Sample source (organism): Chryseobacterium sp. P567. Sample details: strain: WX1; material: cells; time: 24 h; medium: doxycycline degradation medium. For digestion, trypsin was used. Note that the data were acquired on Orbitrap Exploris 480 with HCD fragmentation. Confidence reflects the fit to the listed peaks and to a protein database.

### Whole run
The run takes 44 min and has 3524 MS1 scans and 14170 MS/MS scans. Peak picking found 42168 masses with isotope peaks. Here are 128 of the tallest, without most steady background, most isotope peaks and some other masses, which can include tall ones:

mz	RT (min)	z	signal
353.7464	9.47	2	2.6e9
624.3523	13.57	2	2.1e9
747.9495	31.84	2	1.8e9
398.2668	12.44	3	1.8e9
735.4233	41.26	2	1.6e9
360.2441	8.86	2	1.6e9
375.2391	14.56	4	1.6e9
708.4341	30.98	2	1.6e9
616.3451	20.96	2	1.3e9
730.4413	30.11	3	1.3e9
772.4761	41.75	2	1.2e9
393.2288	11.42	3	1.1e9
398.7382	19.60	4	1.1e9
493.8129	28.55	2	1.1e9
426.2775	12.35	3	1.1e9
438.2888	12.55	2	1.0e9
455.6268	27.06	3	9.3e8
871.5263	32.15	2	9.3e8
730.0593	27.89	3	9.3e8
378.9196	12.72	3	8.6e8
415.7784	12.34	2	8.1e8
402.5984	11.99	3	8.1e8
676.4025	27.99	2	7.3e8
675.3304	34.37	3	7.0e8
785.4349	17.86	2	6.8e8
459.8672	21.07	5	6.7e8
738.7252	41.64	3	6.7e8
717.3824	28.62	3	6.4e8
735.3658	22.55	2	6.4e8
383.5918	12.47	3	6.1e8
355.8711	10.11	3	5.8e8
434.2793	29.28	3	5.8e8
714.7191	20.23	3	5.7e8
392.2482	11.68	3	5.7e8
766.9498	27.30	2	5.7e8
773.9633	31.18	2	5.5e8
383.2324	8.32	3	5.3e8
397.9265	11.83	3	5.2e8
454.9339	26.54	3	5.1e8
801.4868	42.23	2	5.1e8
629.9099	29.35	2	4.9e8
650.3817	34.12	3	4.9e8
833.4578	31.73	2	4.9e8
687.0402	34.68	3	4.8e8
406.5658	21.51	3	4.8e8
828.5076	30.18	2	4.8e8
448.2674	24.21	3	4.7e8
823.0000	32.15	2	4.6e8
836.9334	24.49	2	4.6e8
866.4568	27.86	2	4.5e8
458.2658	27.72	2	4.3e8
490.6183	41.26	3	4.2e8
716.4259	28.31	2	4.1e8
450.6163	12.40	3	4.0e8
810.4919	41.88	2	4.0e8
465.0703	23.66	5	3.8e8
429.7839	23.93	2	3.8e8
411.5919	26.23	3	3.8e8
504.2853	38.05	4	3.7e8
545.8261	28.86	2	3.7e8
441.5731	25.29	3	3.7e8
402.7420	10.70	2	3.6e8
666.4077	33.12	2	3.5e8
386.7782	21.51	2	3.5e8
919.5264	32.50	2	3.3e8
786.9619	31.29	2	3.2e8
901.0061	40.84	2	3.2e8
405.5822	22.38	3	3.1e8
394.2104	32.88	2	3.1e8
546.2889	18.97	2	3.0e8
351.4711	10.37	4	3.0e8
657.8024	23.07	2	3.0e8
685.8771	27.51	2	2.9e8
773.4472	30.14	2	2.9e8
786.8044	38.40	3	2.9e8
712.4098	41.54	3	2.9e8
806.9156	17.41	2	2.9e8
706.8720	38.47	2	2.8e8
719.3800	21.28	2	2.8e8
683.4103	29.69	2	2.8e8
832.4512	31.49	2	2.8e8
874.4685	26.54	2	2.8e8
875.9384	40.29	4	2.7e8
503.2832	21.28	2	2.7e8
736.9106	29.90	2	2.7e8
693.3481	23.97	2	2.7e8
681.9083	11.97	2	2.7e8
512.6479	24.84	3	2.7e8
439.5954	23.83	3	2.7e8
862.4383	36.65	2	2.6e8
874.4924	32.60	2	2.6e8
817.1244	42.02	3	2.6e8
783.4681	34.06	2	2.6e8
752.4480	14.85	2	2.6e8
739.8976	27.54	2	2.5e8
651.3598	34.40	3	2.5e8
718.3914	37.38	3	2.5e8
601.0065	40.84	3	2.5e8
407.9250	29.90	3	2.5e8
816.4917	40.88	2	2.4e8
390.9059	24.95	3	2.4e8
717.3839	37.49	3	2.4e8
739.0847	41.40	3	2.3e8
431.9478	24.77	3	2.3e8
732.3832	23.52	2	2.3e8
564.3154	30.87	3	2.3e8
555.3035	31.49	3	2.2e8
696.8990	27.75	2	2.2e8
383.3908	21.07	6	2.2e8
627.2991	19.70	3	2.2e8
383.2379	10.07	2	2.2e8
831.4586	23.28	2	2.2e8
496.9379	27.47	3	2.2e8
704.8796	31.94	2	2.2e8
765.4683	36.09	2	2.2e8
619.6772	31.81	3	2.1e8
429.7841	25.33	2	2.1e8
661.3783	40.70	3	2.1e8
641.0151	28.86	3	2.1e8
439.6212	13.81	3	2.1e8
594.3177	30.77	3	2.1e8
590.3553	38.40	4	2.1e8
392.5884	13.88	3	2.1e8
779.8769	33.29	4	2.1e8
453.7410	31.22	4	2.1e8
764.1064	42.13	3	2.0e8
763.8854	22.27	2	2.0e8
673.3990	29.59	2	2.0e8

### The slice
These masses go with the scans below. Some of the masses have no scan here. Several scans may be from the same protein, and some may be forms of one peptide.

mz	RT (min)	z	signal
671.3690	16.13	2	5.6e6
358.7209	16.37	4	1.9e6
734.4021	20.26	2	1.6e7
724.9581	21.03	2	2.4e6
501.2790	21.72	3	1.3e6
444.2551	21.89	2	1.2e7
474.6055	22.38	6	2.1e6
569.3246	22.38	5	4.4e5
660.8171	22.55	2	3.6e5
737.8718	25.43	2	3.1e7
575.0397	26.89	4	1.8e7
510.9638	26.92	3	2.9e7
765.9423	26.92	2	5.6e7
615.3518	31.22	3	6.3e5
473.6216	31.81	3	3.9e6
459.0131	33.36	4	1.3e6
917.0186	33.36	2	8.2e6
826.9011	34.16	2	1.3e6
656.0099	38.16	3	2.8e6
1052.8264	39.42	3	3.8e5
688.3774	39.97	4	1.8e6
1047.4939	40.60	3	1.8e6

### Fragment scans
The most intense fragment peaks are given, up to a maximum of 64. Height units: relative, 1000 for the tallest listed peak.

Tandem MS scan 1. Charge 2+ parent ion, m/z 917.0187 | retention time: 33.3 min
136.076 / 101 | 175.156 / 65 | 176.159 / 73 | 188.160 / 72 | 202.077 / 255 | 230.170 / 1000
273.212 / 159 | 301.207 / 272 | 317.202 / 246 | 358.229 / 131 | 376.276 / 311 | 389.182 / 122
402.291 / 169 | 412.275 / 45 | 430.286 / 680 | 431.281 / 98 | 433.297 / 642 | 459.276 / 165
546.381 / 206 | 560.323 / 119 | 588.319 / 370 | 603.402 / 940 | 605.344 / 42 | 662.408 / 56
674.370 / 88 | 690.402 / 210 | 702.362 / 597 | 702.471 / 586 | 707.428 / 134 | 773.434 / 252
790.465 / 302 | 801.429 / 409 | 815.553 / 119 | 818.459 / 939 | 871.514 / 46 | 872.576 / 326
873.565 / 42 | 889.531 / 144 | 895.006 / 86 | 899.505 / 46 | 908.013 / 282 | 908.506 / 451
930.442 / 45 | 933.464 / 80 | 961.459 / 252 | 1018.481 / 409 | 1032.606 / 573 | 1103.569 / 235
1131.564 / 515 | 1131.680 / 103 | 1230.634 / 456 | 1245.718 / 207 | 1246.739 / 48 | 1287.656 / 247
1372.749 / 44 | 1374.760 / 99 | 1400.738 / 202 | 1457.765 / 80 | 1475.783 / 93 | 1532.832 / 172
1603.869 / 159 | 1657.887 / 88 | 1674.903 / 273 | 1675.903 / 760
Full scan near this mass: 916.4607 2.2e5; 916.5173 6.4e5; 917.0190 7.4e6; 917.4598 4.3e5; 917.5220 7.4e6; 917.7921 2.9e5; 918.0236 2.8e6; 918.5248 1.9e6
Ranking:
1. (tmt)-AGTENVC(cam)GIVGLGK(tmt) 99%
Source protein: cysteine desulfurase (EU348_16790, A0A411DQU7, Chryseobacterium indologenes)
Assigned peaks: 230.170 is cleaved tag, 603.402 is y4+, 433.297 is y2+, 702.362 is b5+, 702.471 is y5+, 1032.606 is y8+, 1131.564 is b9+, 1230.634 is b10+, 908.506 is parent-NH3++, 801.429 is b6+, 1018.481 is b8+, 588.319 is b4+, 872.576 is y7+, 376.276 is y1+, 908.013 is parent-H2O++, 301.207 is b1+, 773.434 is a6+, 961.459 is b7+, 1287.656 is b11+, 1103.569 is a9+, 1245.718 is y10+, 546.381 is y3+, 1400.738 is b12+, 1532.832 is y13+, 459.276 is b3+, 273.212 is a1+, 358.229 is b2+, 560.323 is a4+, 815.553 is y6+, 1131.680 is y9+, 1374.760 is y11+, 431.281 is a3+, 674.370 is a5+, 933.464 is a7+, 1457.765 is b13+, 1372.749 is a12+

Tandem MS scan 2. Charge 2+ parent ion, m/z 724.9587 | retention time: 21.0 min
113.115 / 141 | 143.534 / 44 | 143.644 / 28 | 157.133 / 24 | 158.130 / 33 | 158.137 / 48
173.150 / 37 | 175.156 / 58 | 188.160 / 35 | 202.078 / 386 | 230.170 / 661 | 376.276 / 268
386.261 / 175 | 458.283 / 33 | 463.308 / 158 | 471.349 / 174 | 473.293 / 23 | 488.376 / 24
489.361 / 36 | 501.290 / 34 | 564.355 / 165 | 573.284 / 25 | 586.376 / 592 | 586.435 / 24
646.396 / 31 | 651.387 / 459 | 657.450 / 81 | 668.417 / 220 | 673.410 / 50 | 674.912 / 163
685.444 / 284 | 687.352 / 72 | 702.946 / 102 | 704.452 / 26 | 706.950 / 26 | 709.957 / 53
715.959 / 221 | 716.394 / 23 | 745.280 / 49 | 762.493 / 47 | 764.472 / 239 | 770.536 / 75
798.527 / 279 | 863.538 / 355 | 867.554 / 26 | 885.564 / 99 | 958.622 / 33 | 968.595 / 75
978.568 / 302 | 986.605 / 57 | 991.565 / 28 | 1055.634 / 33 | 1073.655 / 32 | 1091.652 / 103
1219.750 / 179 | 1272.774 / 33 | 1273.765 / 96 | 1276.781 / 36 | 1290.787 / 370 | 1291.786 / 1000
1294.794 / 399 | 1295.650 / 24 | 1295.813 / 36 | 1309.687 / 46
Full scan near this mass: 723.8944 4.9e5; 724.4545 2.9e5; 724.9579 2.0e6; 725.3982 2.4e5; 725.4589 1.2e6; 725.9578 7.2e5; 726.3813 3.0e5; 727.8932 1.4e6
Ranking:
1. LK(tmt)DVISTSK(tmt) 99%
Source protein: Transcription elongation factor GreA (greA, A0A411DSR2, Chryseobacterium indologenes)
Assigned peaks: 230.170 is cleaved tag, 586.376 is b3+, 651.387 is y4+, 863.538 is y6+, 978.568 is y7+, 685.444 is b4+, 798.527 is b5+, 376.276 is y1+, 764.472 is y5+, 715.959 is parent-H2O++, 668.417 is y8++, 471.349 is b2+, 564.355 is y3+, 463.308 is y2+, 885.564 is b6+, 657.450 is a4+, 770.536 is a5+, 968.595 is b7-H2O+, 986.605 is b7+, 1055.634 is b8-H2O+, 867.554 is b6-H2O+, 473.293 is internal K(tmt)D

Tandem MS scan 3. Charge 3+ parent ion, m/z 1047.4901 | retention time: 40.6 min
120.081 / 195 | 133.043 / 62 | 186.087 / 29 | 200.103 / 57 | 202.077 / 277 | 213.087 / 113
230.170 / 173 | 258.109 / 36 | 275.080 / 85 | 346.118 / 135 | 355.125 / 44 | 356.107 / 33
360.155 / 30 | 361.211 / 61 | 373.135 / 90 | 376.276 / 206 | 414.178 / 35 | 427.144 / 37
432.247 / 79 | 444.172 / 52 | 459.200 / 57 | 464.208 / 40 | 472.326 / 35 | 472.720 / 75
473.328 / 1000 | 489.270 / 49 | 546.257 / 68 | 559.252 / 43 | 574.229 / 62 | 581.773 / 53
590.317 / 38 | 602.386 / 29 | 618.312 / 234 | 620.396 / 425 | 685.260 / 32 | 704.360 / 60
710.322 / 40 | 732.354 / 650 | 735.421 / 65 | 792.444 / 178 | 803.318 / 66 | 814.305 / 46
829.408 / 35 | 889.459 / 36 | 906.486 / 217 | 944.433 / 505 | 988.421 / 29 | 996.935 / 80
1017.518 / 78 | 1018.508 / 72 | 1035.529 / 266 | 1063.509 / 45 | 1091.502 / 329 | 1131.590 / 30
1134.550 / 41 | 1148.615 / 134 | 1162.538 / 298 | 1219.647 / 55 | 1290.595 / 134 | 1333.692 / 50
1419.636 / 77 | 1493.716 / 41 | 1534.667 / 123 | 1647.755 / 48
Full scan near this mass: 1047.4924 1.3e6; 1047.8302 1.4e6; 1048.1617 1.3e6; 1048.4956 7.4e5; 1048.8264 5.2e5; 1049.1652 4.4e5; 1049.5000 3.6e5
Ranking:
1. (tmt)-MAGENPDFAQEDLC(cam)NAIENGDFPK(tmt) 99%
Source protein: Catalase (EU348_13065, A0A411DP06, Chryseobacterium indologenes)
Assigned peaks: 473.328 is y2+, 732.354 is b5+, 944.433 is b7+, 620.396 is y3+, 1091.502 is b8+, 1162.538 is b9+, 1035.529 is y7+, 618.312 is b4+, 906.486 is y6+, 376.276 is y1+, 120.081 is imm. F, 792.444 is y5+, 230.170 is cleaved tag, 346.118 is internal C(cam)NA, 1290.595 is b10+, 1148.615 is y8+, 1534.667 is b12+, 213.087 is internal PD, 373.135 is internal QED, 275.080 is internal C(cam)N, 432.247 is b2+, 1017.518 is y7-H2O+, 1419.636 is b11+, 1018.508 is y7-NH3+, 735.421 is y4+, 133.043 is imm. C(cam), 361.211 is b1+, 704.360 is a5+, 200.103 is internal AQ, 459.200 is internal LC(cam)NA, 1219.647 is y9+, 444.172 is internal AQED, 1333.692 is y10+, 489.270 is b3+, 1647.755 is b13+, 1063.509 is a8+, 355.125 is internal QED-H2O, 559.252 is internal PDFAQ, 1134.550 is a9+, 1493.716 is y11+, 590.317 is a4+, 889.459 is y6-NH3+, 258.109 is internal QE, 829.408 is b6+, 1131.590 is y8-NH3+, 360.155 is internal PDF, 186.087 is internal NA, 602.386 is y3-H2O+

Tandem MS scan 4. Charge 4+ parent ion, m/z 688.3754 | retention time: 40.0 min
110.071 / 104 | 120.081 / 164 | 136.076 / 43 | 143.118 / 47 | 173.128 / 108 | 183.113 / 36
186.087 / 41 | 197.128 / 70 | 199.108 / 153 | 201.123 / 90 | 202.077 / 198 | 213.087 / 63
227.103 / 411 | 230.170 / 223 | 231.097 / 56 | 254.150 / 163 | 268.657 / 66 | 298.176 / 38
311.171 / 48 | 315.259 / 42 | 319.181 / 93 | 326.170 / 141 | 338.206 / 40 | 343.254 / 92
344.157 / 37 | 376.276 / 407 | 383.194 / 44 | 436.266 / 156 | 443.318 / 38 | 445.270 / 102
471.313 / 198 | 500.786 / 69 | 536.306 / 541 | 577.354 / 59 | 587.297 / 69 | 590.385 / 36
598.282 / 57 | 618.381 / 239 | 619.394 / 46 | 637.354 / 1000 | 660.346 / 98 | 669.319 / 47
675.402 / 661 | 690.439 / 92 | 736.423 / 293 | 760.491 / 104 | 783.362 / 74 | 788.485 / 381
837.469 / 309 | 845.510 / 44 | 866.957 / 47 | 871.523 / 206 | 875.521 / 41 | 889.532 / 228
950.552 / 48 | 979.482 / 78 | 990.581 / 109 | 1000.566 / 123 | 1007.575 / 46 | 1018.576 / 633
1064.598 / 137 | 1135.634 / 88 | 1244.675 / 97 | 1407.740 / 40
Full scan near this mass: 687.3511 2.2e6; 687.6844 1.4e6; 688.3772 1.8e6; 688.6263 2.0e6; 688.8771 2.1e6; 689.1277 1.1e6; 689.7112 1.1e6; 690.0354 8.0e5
Ranking:
1. (tmt)-IGAFGLTEPEVGSGAAGGLTVTC(cam)K(tmt) 99%
Source protein: Acyl-CoA dehydrogenase (EU348_13355, A0A411DP89, Chryseobacterium indologenes)
Assigned peaks: 637.354 is y3+, 675.402 is b5+, 1018.576 is b8+, 536.306 is y2+, 227.103 is internal EP, 376.276 is y1+, 788.485 is b6+, 837.469 is y5+, 736.423 is y4+, 618.381 is b4+, 889.532 is b7+, 230.170 is cleaved tag, 871.523 is b7-H2O+, 471.313 is b3+, 120.081 is imm. F, 199.108 is internal EP-CO, 326.170 is internal PEV, 1064.598 is y8+, 1000.566 is b8-H2O+, 990.581 is a8+, 173.128 is internal TV-CO, 760.491 is a6+, 1244.675 is b10+, 319.181 is y3++, 343.254 is b1+, 201.123 is internal TV, 1135.634 is y9+, 268.657 is y2++, 213.087 is internal TE-H2O, 231.097 is internal TE, 950.552 is y6+, 866.957 is y16++, 1007.575 is y7+, 383.194 is internal PEVG, 315.259 is a1+, 186.087 is internal AGG, 1407.740 is y13+, 443.318 is a3+, 183.113 is internal TV-H2O, 590.385 is a4+

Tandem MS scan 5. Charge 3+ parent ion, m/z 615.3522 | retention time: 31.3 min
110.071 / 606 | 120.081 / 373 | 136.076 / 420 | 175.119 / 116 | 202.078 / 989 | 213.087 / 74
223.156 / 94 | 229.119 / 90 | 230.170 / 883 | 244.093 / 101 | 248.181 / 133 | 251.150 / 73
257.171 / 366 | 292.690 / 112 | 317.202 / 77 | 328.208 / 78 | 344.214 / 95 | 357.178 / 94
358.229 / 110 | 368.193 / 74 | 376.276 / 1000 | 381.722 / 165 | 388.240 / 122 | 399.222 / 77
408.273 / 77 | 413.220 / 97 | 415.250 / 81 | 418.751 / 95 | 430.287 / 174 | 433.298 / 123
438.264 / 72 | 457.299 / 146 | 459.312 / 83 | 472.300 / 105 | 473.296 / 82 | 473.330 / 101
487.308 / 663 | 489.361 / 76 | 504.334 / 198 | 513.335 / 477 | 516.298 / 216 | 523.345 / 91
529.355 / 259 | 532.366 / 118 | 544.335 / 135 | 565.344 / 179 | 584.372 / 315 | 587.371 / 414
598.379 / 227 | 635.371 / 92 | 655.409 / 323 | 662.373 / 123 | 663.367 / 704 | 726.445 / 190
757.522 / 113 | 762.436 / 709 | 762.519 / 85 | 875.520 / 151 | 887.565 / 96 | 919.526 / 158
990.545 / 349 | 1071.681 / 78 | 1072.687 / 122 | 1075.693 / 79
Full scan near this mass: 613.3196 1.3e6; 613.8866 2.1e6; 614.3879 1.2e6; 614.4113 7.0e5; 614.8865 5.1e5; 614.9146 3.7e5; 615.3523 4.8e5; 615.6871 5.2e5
Ranking:
1. (tmt)-NATFVLDQAAAHK(tmt) 99%
Source protein: Glucosamine-6-phosphate deaminase (nagB, A0A411DJ41, Chryseobacterium indologenes)
Assigned peaks: 376.276 is y1+, 230.170 is cleaved tag, 762.436 is b5+, 663.367 is b4+, 110.071 is imm. H, 513.335 is y2+, 120.081 is imm. F, 257.171 is y2++, 990.545 is b7+, 655.409 is y4+, 584.372 is y3+, 516.298 is b3+, 726.445 is y5+, 875.520 is b6+, 292.690 is y3++, 244.093 is internal DQ, 344.214 is b1+, 357.178 is internal LDQ, 635.371 is a4+, 229.119 is internal LD, 415.250 is b2+, 328.208 is y4++

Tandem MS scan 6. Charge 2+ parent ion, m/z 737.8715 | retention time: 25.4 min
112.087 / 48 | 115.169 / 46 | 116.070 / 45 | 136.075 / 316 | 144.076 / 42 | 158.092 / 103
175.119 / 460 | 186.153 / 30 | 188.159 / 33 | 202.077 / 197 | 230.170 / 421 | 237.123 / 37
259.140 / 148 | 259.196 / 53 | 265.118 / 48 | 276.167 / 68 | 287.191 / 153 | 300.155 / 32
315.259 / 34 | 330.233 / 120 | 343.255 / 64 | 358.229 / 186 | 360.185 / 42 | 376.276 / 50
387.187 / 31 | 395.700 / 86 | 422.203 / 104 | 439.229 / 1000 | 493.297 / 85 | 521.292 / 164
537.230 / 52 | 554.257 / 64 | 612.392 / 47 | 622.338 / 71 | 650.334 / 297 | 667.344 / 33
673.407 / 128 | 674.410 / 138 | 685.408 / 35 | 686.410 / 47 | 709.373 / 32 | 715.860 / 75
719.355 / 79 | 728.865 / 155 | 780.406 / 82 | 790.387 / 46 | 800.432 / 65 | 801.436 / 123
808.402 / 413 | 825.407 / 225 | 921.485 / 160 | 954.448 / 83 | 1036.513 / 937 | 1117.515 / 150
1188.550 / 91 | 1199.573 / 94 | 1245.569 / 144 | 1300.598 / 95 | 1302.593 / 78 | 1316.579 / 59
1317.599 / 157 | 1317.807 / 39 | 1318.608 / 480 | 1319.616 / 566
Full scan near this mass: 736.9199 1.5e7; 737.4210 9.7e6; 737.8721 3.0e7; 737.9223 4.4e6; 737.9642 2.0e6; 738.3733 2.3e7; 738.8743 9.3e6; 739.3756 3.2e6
Ranking:
1. (tmt)-GAYESALDYTR 99%
Source protein: Acyl-CoA dehydrogenase (EU348_13355, A0A411DP89, Chryseobacterium indologenes)
Assigned peaks: 439.229 is y3+, 1036.513 is b8+, 175.119 is y1+, 230.170 is cleaved tag, 808.402 is b6+, 136.075 is imm. Y, 650.334 is b4+, 825.407 is y7+, 358.229 is b2+, 521.292 is b3+, 921.485 is b7+, 728.865 is parent-H2O++, 287.191 is b1+, 1117.515 is y9+, 259.140 is y2-NH3+, 330.233 is a2+, 422.203 is y3-NH3+, 158.092 is y1-NH3+, 1199.573 is b9+, 1188.550 is y10+, 493.297 is a3+, 954.448 is y8+, 780.406 is a6+, 719.355 is b5-H2O+, 622.338 is a4+, 276.167 is y2+, 554.257 is y4+, 259.196 is a1+, 537.230 is y4-NH3+, 112.087 is imm. R-NH3, 265.118 is internal YT, 790.387 is b6-H2O+, 237.123 is internal YT-CO, 667.344 is y5+, 300.155 is internal ALD, 387.187 is internal SALD

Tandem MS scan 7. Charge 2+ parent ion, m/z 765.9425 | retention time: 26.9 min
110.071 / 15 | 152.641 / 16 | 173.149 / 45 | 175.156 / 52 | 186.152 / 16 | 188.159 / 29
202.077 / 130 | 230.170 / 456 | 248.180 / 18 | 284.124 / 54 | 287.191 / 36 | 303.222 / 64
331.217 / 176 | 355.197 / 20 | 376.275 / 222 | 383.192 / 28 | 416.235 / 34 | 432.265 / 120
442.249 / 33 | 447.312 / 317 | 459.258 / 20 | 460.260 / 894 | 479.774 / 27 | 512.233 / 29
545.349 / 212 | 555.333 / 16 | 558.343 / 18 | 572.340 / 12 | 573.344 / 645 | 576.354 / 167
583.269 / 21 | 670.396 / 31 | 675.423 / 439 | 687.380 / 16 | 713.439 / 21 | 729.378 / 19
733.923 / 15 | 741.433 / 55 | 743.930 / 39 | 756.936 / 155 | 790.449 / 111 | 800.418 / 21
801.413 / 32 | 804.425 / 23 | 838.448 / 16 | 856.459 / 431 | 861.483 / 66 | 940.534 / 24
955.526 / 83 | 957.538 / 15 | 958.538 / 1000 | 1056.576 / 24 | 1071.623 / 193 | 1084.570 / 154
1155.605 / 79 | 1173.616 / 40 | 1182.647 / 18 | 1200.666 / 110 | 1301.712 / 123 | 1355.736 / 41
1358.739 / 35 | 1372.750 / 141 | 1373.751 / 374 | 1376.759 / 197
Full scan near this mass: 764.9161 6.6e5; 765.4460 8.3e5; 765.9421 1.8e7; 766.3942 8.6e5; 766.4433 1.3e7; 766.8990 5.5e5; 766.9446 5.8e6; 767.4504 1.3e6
Ranking:
1. (tmt)-TELPADVEAK(tmt) 99%
Source protein: MvdD family ATP-grasp ribosomal peptide maturase (EU348_03705, A0A411DIW1, Chryseobacterium indologenes)
Assigned peaks: 958.538 is y7+, 460.260 is b2+, 573.344 is b3+, 230.170 is cleaved tag, 675.423 is y4+, 856.459 is b6+, 447.312 is y2+, 376.275 is y1+, 545.349 is a3+, 1071.623 is y8+, 331.217 is b1+, 576.354 is y3+, 756.936 is parent-H2O++, 1084.570 is b8+, 432.265 is a2+, 790.449 is y5+, 1200.666 is y9+, 955.526 is b7+, 1155.605 is b9+, 861.483 is y6+, 303.222 is a1+, 741.433 is b5+, 284.124 is internal PAD, 442.249 is b2-H2O+, 670.396 is b4+, 512.233 is internal PADVE, 383.192 is internal PADV, 479.774 is y7++, 940.534 is y7-H2O+, 1056.576 is a8+, 583.269 is internal PADVEA, 713.439 is a5+, 1182.647 is y9-H2O+, 558.343 is y3-H2O+, 838.448 is b6-H2O+, 555.333 is b3-H2O+

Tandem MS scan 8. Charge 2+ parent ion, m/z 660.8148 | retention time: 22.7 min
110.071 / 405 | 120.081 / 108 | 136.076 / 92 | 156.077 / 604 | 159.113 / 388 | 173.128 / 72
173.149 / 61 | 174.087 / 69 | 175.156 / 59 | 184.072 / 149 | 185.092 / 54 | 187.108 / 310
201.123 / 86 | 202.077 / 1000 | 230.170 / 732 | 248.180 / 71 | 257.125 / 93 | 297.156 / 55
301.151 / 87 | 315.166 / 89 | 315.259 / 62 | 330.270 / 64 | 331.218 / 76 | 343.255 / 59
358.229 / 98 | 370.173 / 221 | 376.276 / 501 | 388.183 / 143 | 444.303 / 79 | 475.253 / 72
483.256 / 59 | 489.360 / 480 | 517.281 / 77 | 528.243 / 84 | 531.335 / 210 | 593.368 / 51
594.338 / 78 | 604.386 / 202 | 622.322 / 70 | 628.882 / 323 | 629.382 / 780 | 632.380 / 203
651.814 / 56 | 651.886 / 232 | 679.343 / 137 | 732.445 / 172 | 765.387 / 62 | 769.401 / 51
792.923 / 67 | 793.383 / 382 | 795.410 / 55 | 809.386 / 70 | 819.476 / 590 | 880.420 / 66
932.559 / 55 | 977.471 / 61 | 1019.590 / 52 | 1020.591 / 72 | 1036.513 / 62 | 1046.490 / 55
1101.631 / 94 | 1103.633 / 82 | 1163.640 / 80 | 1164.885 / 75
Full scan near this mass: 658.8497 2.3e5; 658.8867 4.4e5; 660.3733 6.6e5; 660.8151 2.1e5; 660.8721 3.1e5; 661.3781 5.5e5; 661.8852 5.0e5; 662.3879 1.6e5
Ranking:
1. (tmt)-MNFGNPSSTH 99%
Source protein: cysteine desulfurase (EU348_16790, A0A411DQU7, Chryseobacterium indologenes)
Assigned peaks: 230.170 is cleaved tag, 156.077 is y1+, 110.071 is imm. H, 793.383 is b5+, 679.343 is b4+, 120.081 is imm. F, 257.125 is y2+, 528.243 is y5+, 475.253 is b2+, 622.322 is b3+, 765.387 is a5+, 977.471 is b7+, 651.814 is parent-H2O++, 1046.490 is b8-H2O+

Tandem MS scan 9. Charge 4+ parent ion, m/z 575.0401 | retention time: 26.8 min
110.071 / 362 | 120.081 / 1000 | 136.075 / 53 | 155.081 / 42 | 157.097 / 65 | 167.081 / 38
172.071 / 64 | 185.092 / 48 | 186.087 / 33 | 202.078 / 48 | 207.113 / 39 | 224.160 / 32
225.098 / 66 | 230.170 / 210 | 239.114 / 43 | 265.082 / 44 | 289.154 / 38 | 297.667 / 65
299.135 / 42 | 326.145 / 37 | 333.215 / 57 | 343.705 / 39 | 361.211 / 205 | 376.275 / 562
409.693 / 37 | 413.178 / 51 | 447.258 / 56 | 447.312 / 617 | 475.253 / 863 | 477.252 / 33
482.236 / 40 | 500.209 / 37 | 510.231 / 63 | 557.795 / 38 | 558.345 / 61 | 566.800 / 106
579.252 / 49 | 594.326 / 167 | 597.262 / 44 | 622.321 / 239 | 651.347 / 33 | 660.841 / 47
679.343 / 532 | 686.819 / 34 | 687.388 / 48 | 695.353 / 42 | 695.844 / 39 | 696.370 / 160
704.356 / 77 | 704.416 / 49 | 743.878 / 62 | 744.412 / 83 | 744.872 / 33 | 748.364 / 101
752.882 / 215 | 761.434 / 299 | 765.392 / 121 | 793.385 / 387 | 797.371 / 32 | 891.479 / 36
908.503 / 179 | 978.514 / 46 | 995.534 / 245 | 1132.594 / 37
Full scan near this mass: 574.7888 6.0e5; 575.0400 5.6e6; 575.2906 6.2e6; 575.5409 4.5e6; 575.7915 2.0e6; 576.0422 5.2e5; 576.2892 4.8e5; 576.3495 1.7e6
Against scan 8, the neutral mass is about 976.52 Da heavier. Shared peaks include scan 8's b2+, b3+, b4+ and b5+. Shifted by that mass: that scan's y1+ to 1132.594 (y8+ here).
Ranking:
1. (tmt)-MNFGNPSSTHSFGQEAK(tmt) 99%
Source protein: cysteine desulfurase (EU348_16790, A0A411DQU7, Chryseobacterium indologenes)
Assigned peaks: 120.081 is imm. F, 475.253 is b2+, 447.312 is y2+, 376.275 is y1+, 679.343 is b4+, 793.385 is b5+, 110.071 is imm. H, 761.434 is y5+, 995.534 is y7+, 622.321 is b3+, 752.882 is y12++, 230.170 is cleaved tag, 361.211 is b1+, 908.503 is y6+, 594.326 is a3+, 765.392 is a5+, 566.800 is y8++, 744.412 is y5-NH3+, 704.356 is y11++, 225.098 is internal HS, 157.097 is internal PS-CO, 172.071 is internal GN, 510.231 is internal PSSTH, 743.878 is y12-H2O++, 558.345 is y3-H2O+, 333.215 is a1+, 447.258 is a2+, 413.178 is internal SSTH, 704.416 is y4+, 185.092 is internal PS, 687.388 is y4-NH3+, 660.841 is y10++, 978.514 is y7-NH3+, 597.262 is internal PSSTHS, 239.114 is internal TH, 695.353 is y11-H2O++, 299.135 is internal NPS, 343.705 is y4-H2O++, 695.844 is y11-NH3++, 557.795 is y8-H2O++, 167.081 is internal PS-H2O, 326.145 is internal STH, 1132.594 is y8+, 891.479 is y6-NH3+, 651.347 is a4+, 186.087 is internal GQ, 797.371 is b13++, 224.160 is y2++

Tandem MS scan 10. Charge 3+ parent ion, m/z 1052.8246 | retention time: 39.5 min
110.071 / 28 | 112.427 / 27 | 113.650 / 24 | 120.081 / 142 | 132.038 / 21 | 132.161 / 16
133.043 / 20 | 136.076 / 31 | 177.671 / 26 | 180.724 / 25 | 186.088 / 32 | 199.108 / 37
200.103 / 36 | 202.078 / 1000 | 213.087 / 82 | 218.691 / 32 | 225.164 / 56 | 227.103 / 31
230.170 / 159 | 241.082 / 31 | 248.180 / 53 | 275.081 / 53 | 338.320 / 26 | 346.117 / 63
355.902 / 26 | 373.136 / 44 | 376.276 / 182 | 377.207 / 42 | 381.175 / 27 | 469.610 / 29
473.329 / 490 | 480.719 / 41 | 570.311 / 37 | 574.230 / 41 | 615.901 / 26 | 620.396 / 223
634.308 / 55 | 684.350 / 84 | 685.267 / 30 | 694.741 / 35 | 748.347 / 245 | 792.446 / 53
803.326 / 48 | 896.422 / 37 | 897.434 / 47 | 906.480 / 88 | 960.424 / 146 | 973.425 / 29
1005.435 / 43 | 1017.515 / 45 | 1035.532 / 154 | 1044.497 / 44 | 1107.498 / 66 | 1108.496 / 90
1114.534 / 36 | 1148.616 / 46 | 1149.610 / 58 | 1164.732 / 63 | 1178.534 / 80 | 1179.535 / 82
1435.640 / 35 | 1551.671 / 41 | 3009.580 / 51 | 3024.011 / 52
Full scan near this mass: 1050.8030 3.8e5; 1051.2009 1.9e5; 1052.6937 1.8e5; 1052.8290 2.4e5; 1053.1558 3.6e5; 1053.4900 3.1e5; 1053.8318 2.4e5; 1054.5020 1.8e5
Compared with scan 3, this peptide measures about 16.00 Da heavier. Recurring here: that scan's y1+, y2+, y3+, y5+, y6+, y7+ and y8+. Moved by the same mass: scan 3's b1+ to 377.207, b4+ to 634.308, b5+ to 748.347, b7+ to 960.424, b8+ to 1107.498.
Ranking:
1. (tmt)-M(ox)AGENPDFAQEDLC(cam)NAIENGDFPK(tmt) 99%
Source protein: Catalase (EU348_13065, A0A411DP06, Chryseobacterium indologenes)
Assigned peaks: 473.329 is y2+, 748.347 is b5+, 620.396 is y3+, 376.276 is y1+, 230.170 is cleaved tag, 1035.532 is y7+, 960.424 is b7+, 120.081 is imm. F, 1108.496 is b8+ iso1, 906.480 is y6+, 684.350 is b5-CH4SO+, 1179.535 is b9+ iso1, 213.087 is internal PD, 1178.534 is b9+, 1107.498 is b8+, 346.117 is internal C(cam)NA, 1149.610 is y8+ iso1, 634.308 is b4+, 275.081 is internal C(cam)N, 792.446 is y5+, 1148.616 is y8+, 1017.515 is y7-H2O+, 373.136 is internal QED, 377.207 is b1+, 570.311 is b4-CH4SO+, 1114.534 is b9-CH4SO+, 200.103 is internal AQ, 1435.640 is b11+, 186.088 is internal NA, 133.043 is imm. C(cam)

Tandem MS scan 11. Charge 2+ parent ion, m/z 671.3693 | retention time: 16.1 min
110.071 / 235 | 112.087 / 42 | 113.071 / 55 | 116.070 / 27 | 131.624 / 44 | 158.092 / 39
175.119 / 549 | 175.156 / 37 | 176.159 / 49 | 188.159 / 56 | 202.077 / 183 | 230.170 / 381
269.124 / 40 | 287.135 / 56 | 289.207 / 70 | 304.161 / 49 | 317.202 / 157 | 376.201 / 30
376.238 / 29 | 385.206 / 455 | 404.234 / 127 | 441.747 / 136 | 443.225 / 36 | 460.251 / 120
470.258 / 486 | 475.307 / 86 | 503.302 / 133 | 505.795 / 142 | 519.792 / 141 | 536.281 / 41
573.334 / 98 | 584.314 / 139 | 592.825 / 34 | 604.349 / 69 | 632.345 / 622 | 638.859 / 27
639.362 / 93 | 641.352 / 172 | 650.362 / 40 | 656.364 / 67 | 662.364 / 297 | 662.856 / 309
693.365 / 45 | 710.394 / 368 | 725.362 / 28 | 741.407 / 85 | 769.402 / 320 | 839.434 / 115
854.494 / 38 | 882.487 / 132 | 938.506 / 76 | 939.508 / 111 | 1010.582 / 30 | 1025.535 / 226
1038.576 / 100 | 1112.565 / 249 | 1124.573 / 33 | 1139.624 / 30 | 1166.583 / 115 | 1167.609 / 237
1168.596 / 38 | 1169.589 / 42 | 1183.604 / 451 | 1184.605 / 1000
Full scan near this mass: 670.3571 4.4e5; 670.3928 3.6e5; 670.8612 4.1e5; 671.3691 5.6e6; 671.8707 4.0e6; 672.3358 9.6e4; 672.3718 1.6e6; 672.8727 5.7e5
Ranking:
1. (tmt)-SSVEHLGVER 99%
Source protein: cysteine desulfurase (EU348_16790, A0A411DQU7, Chryseobacterium indologenes)
Assigned peaks: 632.345 is b4+, 175.119 is y1+, 470.258 is b7++, 385.206 is b5++, 230.170 is cleaved tag, 710.394 is y6+, 769.402 is b5+, 662.856 is parent-NH3++, 662.364 is parent-H2O++, 1167.609 is b9+, 110.071 is imm. H, 1025.535 is y9+, 317.202 is b1+, 519.792 is b8++, 584.314 is b9++, 441.747 is b6++, 503.302 is b3+, 882.487 is b6+, 404.234 is b2+, 460.251 is y4+, 839.434 is y7+, 939.508 is b7+, 1038.576 is b8+, 573.334 is y5+, 475.307 is a3+, 741.407 is a5+, 938.506 is y8+, 289.207 is a1+, 604.349 is a4+, 287.135 is y2-NH3+, 304.161 is y2+, 693.365 is y6-NH3+, 112.087 is imm. R-NH3, 158.092 is y1-NH3+, 854.494 is a6+, 443.225 is y4-NH3+, 376.201 is b5-H2O++, 1010.582 is a8+, 1139.624 is a9+, 376.238 is a2+

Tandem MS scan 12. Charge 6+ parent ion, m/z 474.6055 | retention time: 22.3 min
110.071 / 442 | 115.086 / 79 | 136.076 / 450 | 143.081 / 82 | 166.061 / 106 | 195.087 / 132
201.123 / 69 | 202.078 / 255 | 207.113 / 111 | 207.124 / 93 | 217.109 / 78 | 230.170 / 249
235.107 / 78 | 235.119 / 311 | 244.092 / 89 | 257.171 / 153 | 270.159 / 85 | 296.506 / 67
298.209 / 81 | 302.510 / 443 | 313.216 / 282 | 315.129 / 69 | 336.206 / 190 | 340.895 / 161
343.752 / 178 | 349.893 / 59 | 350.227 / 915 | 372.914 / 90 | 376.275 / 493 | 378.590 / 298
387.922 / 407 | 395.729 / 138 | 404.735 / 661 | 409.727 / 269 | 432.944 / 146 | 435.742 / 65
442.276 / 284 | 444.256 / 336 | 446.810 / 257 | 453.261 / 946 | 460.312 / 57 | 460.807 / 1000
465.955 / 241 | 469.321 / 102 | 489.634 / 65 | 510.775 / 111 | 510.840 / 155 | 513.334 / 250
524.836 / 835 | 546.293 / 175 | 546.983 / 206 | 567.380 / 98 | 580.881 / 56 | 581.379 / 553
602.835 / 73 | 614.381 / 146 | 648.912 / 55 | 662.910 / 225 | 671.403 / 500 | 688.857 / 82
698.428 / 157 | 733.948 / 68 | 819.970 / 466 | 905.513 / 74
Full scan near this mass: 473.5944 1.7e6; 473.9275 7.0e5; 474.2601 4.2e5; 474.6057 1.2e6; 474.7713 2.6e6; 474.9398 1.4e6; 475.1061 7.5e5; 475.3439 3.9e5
Ranking:
1. (tmt)-VK(tmt)PHQIYAAGDLADPHGTHK(tmt) 99%
Source protein: Glucosamine-6-phosphate deaminase (nagB, A0A411DJ41, Chryseobacterium indologenes)
Assigned peaks: 460.807 is b4++, 453.261 is y6++, 350.227 is b5+++, 524.836 is b5++, 404.735 is y5++, 581.379 is b6++, 671.403 is y4+, 376.275 is y1+, 819.970 is b11++, 136.076 is imm. Y, 302.510 is y6+++, 110.071 is imm. H, 387.922 is b6+++, 444.256 is y6-H2O++, 235.119 is internal PH, 442.276 is b7+++, 513.334 is y2+, 230.170 is cleaved tag, 465.955 is b8+++, 662.910 is b7++, 546.983 is b11+++, 336.206 is y4++, 343.752 is b2++, 546.293 is y8++, 698.428 is b8++, 257.171 is y2++, 614.381 is y3+, 395.729 is y5-H2O++, 195.087 is internal HG, 207.113 is internal YA-CO, 510.775 is y7++, 207.124 is internal PH-CO, 244.092 is internal AGD, 270.159 is y5+++, 688.857 is y11++, 143.081 is internal AA, 115.086 is internal AA-CO, 235.107 is internal YA, 905.513 is y6+, 602.835 is y9++, 315.129 is internal AAGD, 733.948 is b9++, 489.634 is b9+++

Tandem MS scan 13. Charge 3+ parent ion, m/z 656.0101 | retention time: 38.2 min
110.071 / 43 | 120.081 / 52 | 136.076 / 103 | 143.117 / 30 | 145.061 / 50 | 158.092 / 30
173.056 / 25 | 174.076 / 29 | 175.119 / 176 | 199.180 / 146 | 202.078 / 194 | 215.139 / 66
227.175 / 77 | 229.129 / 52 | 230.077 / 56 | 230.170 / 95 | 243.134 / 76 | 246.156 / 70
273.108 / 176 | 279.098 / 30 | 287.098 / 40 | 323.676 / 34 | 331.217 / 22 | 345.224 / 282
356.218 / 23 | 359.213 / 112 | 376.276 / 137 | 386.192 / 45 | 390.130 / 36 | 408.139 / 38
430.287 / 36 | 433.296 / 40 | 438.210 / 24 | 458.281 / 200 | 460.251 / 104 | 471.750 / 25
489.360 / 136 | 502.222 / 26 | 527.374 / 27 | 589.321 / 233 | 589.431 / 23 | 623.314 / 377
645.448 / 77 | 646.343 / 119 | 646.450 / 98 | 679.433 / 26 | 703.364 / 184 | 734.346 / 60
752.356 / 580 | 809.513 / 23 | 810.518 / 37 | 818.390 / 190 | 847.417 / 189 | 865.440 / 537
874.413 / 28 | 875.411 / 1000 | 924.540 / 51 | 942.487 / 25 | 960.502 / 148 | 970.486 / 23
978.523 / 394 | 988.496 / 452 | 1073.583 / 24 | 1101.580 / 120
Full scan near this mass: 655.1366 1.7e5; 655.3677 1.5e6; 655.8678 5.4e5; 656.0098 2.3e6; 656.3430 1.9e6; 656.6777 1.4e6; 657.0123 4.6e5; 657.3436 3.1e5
Ranking:
1. (tmt)-EVMGGN(deam)GILLEYDVAR 99%
Source protein: Acyl-CoA dehydrogenase (EU348_13355, A0A411DP89, Chryseobacterium indologenes)
Assigned peaks: 875.411 is b7+, 752.356 is y6+, 865.440 is y7+, 988.496 is b8+, 978.523 is y8+, 623.314 is y5+, 345.224 is y3+, 589.321 is b3+, 458.281 is b2+, 818.390 is b6+, 847.417 is a7+, 703.364 is b5+, 175.119 is y1+, 960.502 is a8+, 199.180 is internal IL-CO, 1101.580 is b9+, 646.343 is b4+, 359.213 is b1+, 460.251 is y4+, 136.076 is imm. Y, 230.170 is cleaved tag, 227.175 is internal IL, 243.134 is internal LE, 246.156 is y2+, 215.139 is internal LE-CO, 734.346 is y6-H2O+, 230.077 is internal GGN(deam), 229.129 is y2-NH3+, 145.061 is internal GN(deam)-CO, 287.098 is internal GGN(deam)G, 408.139 is internal EYD, 430.287 is a2+, 390.130 is internal EYD-H2O, 279.098 is internal YD, 158.092 is y1-NH3+, 173.056 is internal GN(deam), 1073.583 is a9+, 970.486 is b8-H2O+, 356.218 is internal LLE, 331.217 is a1+

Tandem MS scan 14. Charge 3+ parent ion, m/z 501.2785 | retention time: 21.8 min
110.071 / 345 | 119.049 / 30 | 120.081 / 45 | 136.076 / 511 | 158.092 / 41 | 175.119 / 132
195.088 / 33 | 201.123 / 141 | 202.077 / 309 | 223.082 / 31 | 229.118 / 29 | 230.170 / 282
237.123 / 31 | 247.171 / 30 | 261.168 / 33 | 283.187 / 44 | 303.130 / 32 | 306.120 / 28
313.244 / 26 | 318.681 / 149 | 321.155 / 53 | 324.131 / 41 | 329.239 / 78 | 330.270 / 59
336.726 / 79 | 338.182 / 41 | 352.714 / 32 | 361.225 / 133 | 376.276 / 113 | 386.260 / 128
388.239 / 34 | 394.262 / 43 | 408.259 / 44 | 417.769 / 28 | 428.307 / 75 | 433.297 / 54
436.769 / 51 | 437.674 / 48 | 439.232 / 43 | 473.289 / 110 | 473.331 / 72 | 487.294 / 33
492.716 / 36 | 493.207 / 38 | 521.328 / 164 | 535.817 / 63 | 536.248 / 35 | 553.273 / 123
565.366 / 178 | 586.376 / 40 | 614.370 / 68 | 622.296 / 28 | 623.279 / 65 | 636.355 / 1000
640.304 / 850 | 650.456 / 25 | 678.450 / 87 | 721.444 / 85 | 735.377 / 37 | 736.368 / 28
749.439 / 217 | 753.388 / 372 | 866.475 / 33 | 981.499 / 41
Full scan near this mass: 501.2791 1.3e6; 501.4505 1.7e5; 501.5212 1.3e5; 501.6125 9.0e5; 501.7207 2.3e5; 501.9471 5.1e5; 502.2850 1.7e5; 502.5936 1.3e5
Ranking:
1. YK(tmt)DLISNTYR 99%
Source protein: Bifunctional (P)ppGpp synthetase/guanosine-3',5'-bis(Diphosphate) 3'-pyrophosphohydrolase (EU348_09635, A0A411DM37, Chryseobacterium indologenes)
Assigned peaks: 636.355 is b3+, 640.304 is y5+, 136.076 is imm. Y, 753.388 is y6+, 230.170 is cleaved tag, 749.439 is b4+, 521.328 is b2+, 318.681 is b3++, 201.123 is internal IS, 175.119 is y1+, 553.273 is y4+, 473.289 is internal K(tmt)D, 721.444 is a4+, 623.279 is y5-NH3+, 321.155 is y2-NH3+, 439.232 is y3+, 158.092 is y1-NH3+, 981.499 is y8+, 338.182 is y2+, 586.376 is internal K(tmt)DL, 735.377 is y6-H2O+, 536.248 is y4-NH3+, 866.475 is y7+, 261.168 is b2++, 303.130 is internal SNT, 229.118 is internal DL, 736.368 is y6-NH3+, 622.296 is y5-H2O+

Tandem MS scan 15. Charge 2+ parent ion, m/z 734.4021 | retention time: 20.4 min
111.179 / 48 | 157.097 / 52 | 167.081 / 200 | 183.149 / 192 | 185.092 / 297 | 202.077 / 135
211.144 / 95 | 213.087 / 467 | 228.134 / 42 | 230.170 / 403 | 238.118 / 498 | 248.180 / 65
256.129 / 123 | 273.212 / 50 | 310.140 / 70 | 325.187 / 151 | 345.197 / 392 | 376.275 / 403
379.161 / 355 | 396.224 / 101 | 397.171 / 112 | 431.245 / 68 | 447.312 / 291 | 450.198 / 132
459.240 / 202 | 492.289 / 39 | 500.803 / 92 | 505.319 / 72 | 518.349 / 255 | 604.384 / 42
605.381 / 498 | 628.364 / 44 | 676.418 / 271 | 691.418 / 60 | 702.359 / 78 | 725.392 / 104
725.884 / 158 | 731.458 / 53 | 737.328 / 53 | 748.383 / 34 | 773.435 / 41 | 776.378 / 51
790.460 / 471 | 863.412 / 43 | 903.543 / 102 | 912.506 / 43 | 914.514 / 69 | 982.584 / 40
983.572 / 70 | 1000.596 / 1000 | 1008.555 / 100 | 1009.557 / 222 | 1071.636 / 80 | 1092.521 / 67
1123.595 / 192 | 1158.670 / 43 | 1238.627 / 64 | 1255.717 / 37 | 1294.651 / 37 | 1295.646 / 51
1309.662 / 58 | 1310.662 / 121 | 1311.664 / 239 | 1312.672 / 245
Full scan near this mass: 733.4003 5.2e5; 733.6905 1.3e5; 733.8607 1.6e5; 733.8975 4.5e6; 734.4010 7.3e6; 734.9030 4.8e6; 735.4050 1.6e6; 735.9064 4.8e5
Ranking:
1. (tmt)-DNPGYSVEK(tmt) at M+1 80%
Source protein: Acyl-CoA dehydrogenase (EU348_13355, A0A411DP89, Chryseobacterium indologenes), if the peptide is right
Assigned peaks: 230.170 is cleaved tag, 376.275 is y1+, 345.197 is b1+, 1009.557 is y7+ iso1, 459.240 is b2+, 1008.555 is y7+, 505.319 is y2+, 431.245 is a2+, 691.418 is y4+, 776.378 is b5+, 863.412 is b6+, 604.384 is y3+, 748.383 is a5+

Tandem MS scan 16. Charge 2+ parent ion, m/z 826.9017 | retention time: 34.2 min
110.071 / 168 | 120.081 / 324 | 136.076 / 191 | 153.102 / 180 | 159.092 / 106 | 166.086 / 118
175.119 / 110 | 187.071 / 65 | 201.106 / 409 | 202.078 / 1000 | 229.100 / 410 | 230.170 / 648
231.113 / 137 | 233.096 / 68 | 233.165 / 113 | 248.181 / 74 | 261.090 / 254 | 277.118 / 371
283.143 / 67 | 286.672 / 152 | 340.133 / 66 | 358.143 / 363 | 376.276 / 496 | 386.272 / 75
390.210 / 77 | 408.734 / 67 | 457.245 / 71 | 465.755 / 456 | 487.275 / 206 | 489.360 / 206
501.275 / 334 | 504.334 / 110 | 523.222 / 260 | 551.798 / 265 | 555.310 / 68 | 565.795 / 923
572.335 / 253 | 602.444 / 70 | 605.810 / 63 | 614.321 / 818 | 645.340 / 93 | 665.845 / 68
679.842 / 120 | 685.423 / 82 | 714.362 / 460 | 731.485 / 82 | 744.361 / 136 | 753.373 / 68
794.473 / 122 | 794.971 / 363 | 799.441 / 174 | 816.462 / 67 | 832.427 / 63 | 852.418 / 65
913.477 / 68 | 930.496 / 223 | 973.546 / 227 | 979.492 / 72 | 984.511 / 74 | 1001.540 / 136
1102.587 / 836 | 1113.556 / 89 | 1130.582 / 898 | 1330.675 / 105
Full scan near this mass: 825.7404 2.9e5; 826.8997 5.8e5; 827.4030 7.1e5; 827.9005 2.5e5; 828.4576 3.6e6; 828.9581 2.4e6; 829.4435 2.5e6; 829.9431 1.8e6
Ranking:
1. (tmt)-RADLMNAEPMEF 99%
Source protein: Beta sliding clamp (dnaN, A0A1Z3W2L5, Chryseobacterium indologenes)
Assigned peaks: 565.795 is b8++, 1130.582 is b8+, 1102.587 is a8+, 614.321 is b9++, 230.170 is cleaved tag, 465.755 is b6++, 229.100 is internal PM, 201.106 is internal PM-CO, 277.118 is y2-H2O+, 358.143 is internal EPM, 501.275 is b7++, 120.081 is imm. F, 523.222 is y4+, 261.090 is internal ME, 572.335 is b3+, 973.546 is a7+, 930.496 is b6+, 799.441 is b5-NH3+, 744.361 is b11++, 1001.540 is b7+, 679.842 is b10++, 166.086 is y1+, 1113.556 is b8-NH3+, 685.423 is b4+, 386.272 is b1+, 984.511 is b7-NH3+, 457.245 is b6-NH3++, 913.477 is b6-NH3+, 233.096 is internal ME-CO, 555.310 is b3-NH3+, 816.462 is b5+, 340.133 is internal EPM-H2O, 187.071 is internal AD, 605.810 is b9-NH3++

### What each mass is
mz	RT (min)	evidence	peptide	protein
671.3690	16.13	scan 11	(tmt)-SSVEHLGVER	cysteine desulfurase (A0A411DQU7)
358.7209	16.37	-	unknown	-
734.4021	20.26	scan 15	(tmt)-DNPGYSVEK(tmt) at M+1 (uncertain)	Acyl-CoA dehydrogenase (A0A411DP89), if the peptide is right
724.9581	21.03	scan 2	LK(tmt)DVISTSK(tmt)	greA
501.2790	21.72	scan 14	YK(tmt)DLISNTYR	Bifunctional (P)ppGpp synthetase/guanosine-3',5'-bis(Diphosphate) 3'-pyrophosphohydrolase (A0A411DM37)
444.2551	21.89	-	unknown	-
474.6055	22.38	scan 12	(tmt)-VK(tmt)PHQIYAAGDLADPHGTHK(tmt)	nagB
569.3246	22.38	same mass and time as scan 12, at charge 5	(tmt)-VK(tmt)PHQIYAAGDLADPHGTHK(tmt)	nagB
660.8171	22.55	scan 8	(tmt)-MNFGNPSSTH	cysteine desulfurase (A0A411DQU7)
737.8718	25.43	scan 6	(tmt)-GAYESALDYTR	Acyl-CoA dehydrogenase (A0A411DP89)
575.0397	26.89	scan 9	(tmt)-MNFGNPSSTHSFGQEAK(tmt)	cysteine desulfurase (A0A411DQU7)
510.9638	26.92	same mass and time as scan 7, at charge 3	(tmt)-TELPADVEAK(tmt)	MvdD family ATP-grasp ribosomal peptide maturase (A0A411DIW1)
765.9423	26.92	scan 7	(tmt)-TELPADVEAK(tmt)	MvdD family ATP-grasp ribosomal peptide maturase (A0A411DIW1)
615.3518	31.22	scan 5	(tmt)-NATFVLDQAAAHK(tmt)	nagB
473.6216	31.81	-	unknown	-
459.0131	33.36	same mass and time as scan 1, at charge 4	(tmt)-AGTENVC(cam)GIVGLGK(tmt)	cysteine desulfurase (A0A411DQU7)
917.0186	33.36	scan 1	(tmt)-AGTENVC(cam)GIVGLGK(tmt)	cysteine desulfurase (A0A411DQU7)
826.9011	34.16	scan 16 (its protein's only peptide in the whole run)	(tmt)-RADLMNAEPMEF	dnaN (rests on one peptide)
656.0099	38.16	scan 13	(tmt)-EVMGGN(deam)GILLEYDVAR	Acyl-CoA dehydrogenase (A0A411DP89)
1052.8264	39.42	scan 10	(tmt)-M(ox)AGENPDFAQEDLC(cam)NAIENGDFPK(tmt)	Catalase (A0A411DP06)
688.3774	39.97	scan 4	(tmt)-IGAFGLTEPEVGSGAAGGLTVTC(cam)K(tmt)	Acyl-CoA dehydrogenase (A0A411DP89)
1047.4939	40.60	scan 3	(tmt)-MAGENPDFAQEDLC(cam)NAIENGDFPK(tmt)	Catalase (A0A411DP06)

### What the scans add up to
- Scans 1, 8, 9 and 11: 4 peptides of cysteine desulfurase (EU348_16790, A0A411DQU7, Chryseobacterium indologenes). These scans cover residues 28-44, 81-90 and 236-249 of its 391 residues.
- Scans 4, 6 and 13: 3 peptides of Acyl-CoA dehydrogenase (EU348_13355, A0A411DP89, Chryseobacterium indologenes). These scans cover residues 191-214, 324-334 and 404-419 of its 452 residues. Scan 15 may belong here too.
- Scans 5 and 12: 2 peptides of Glucosamine-6-phosphate deaminase (nagB, A0A411DJ41, Chryseobacterium indologenes). These scans cover residues 252-264 and 512-531 of its 642 residues.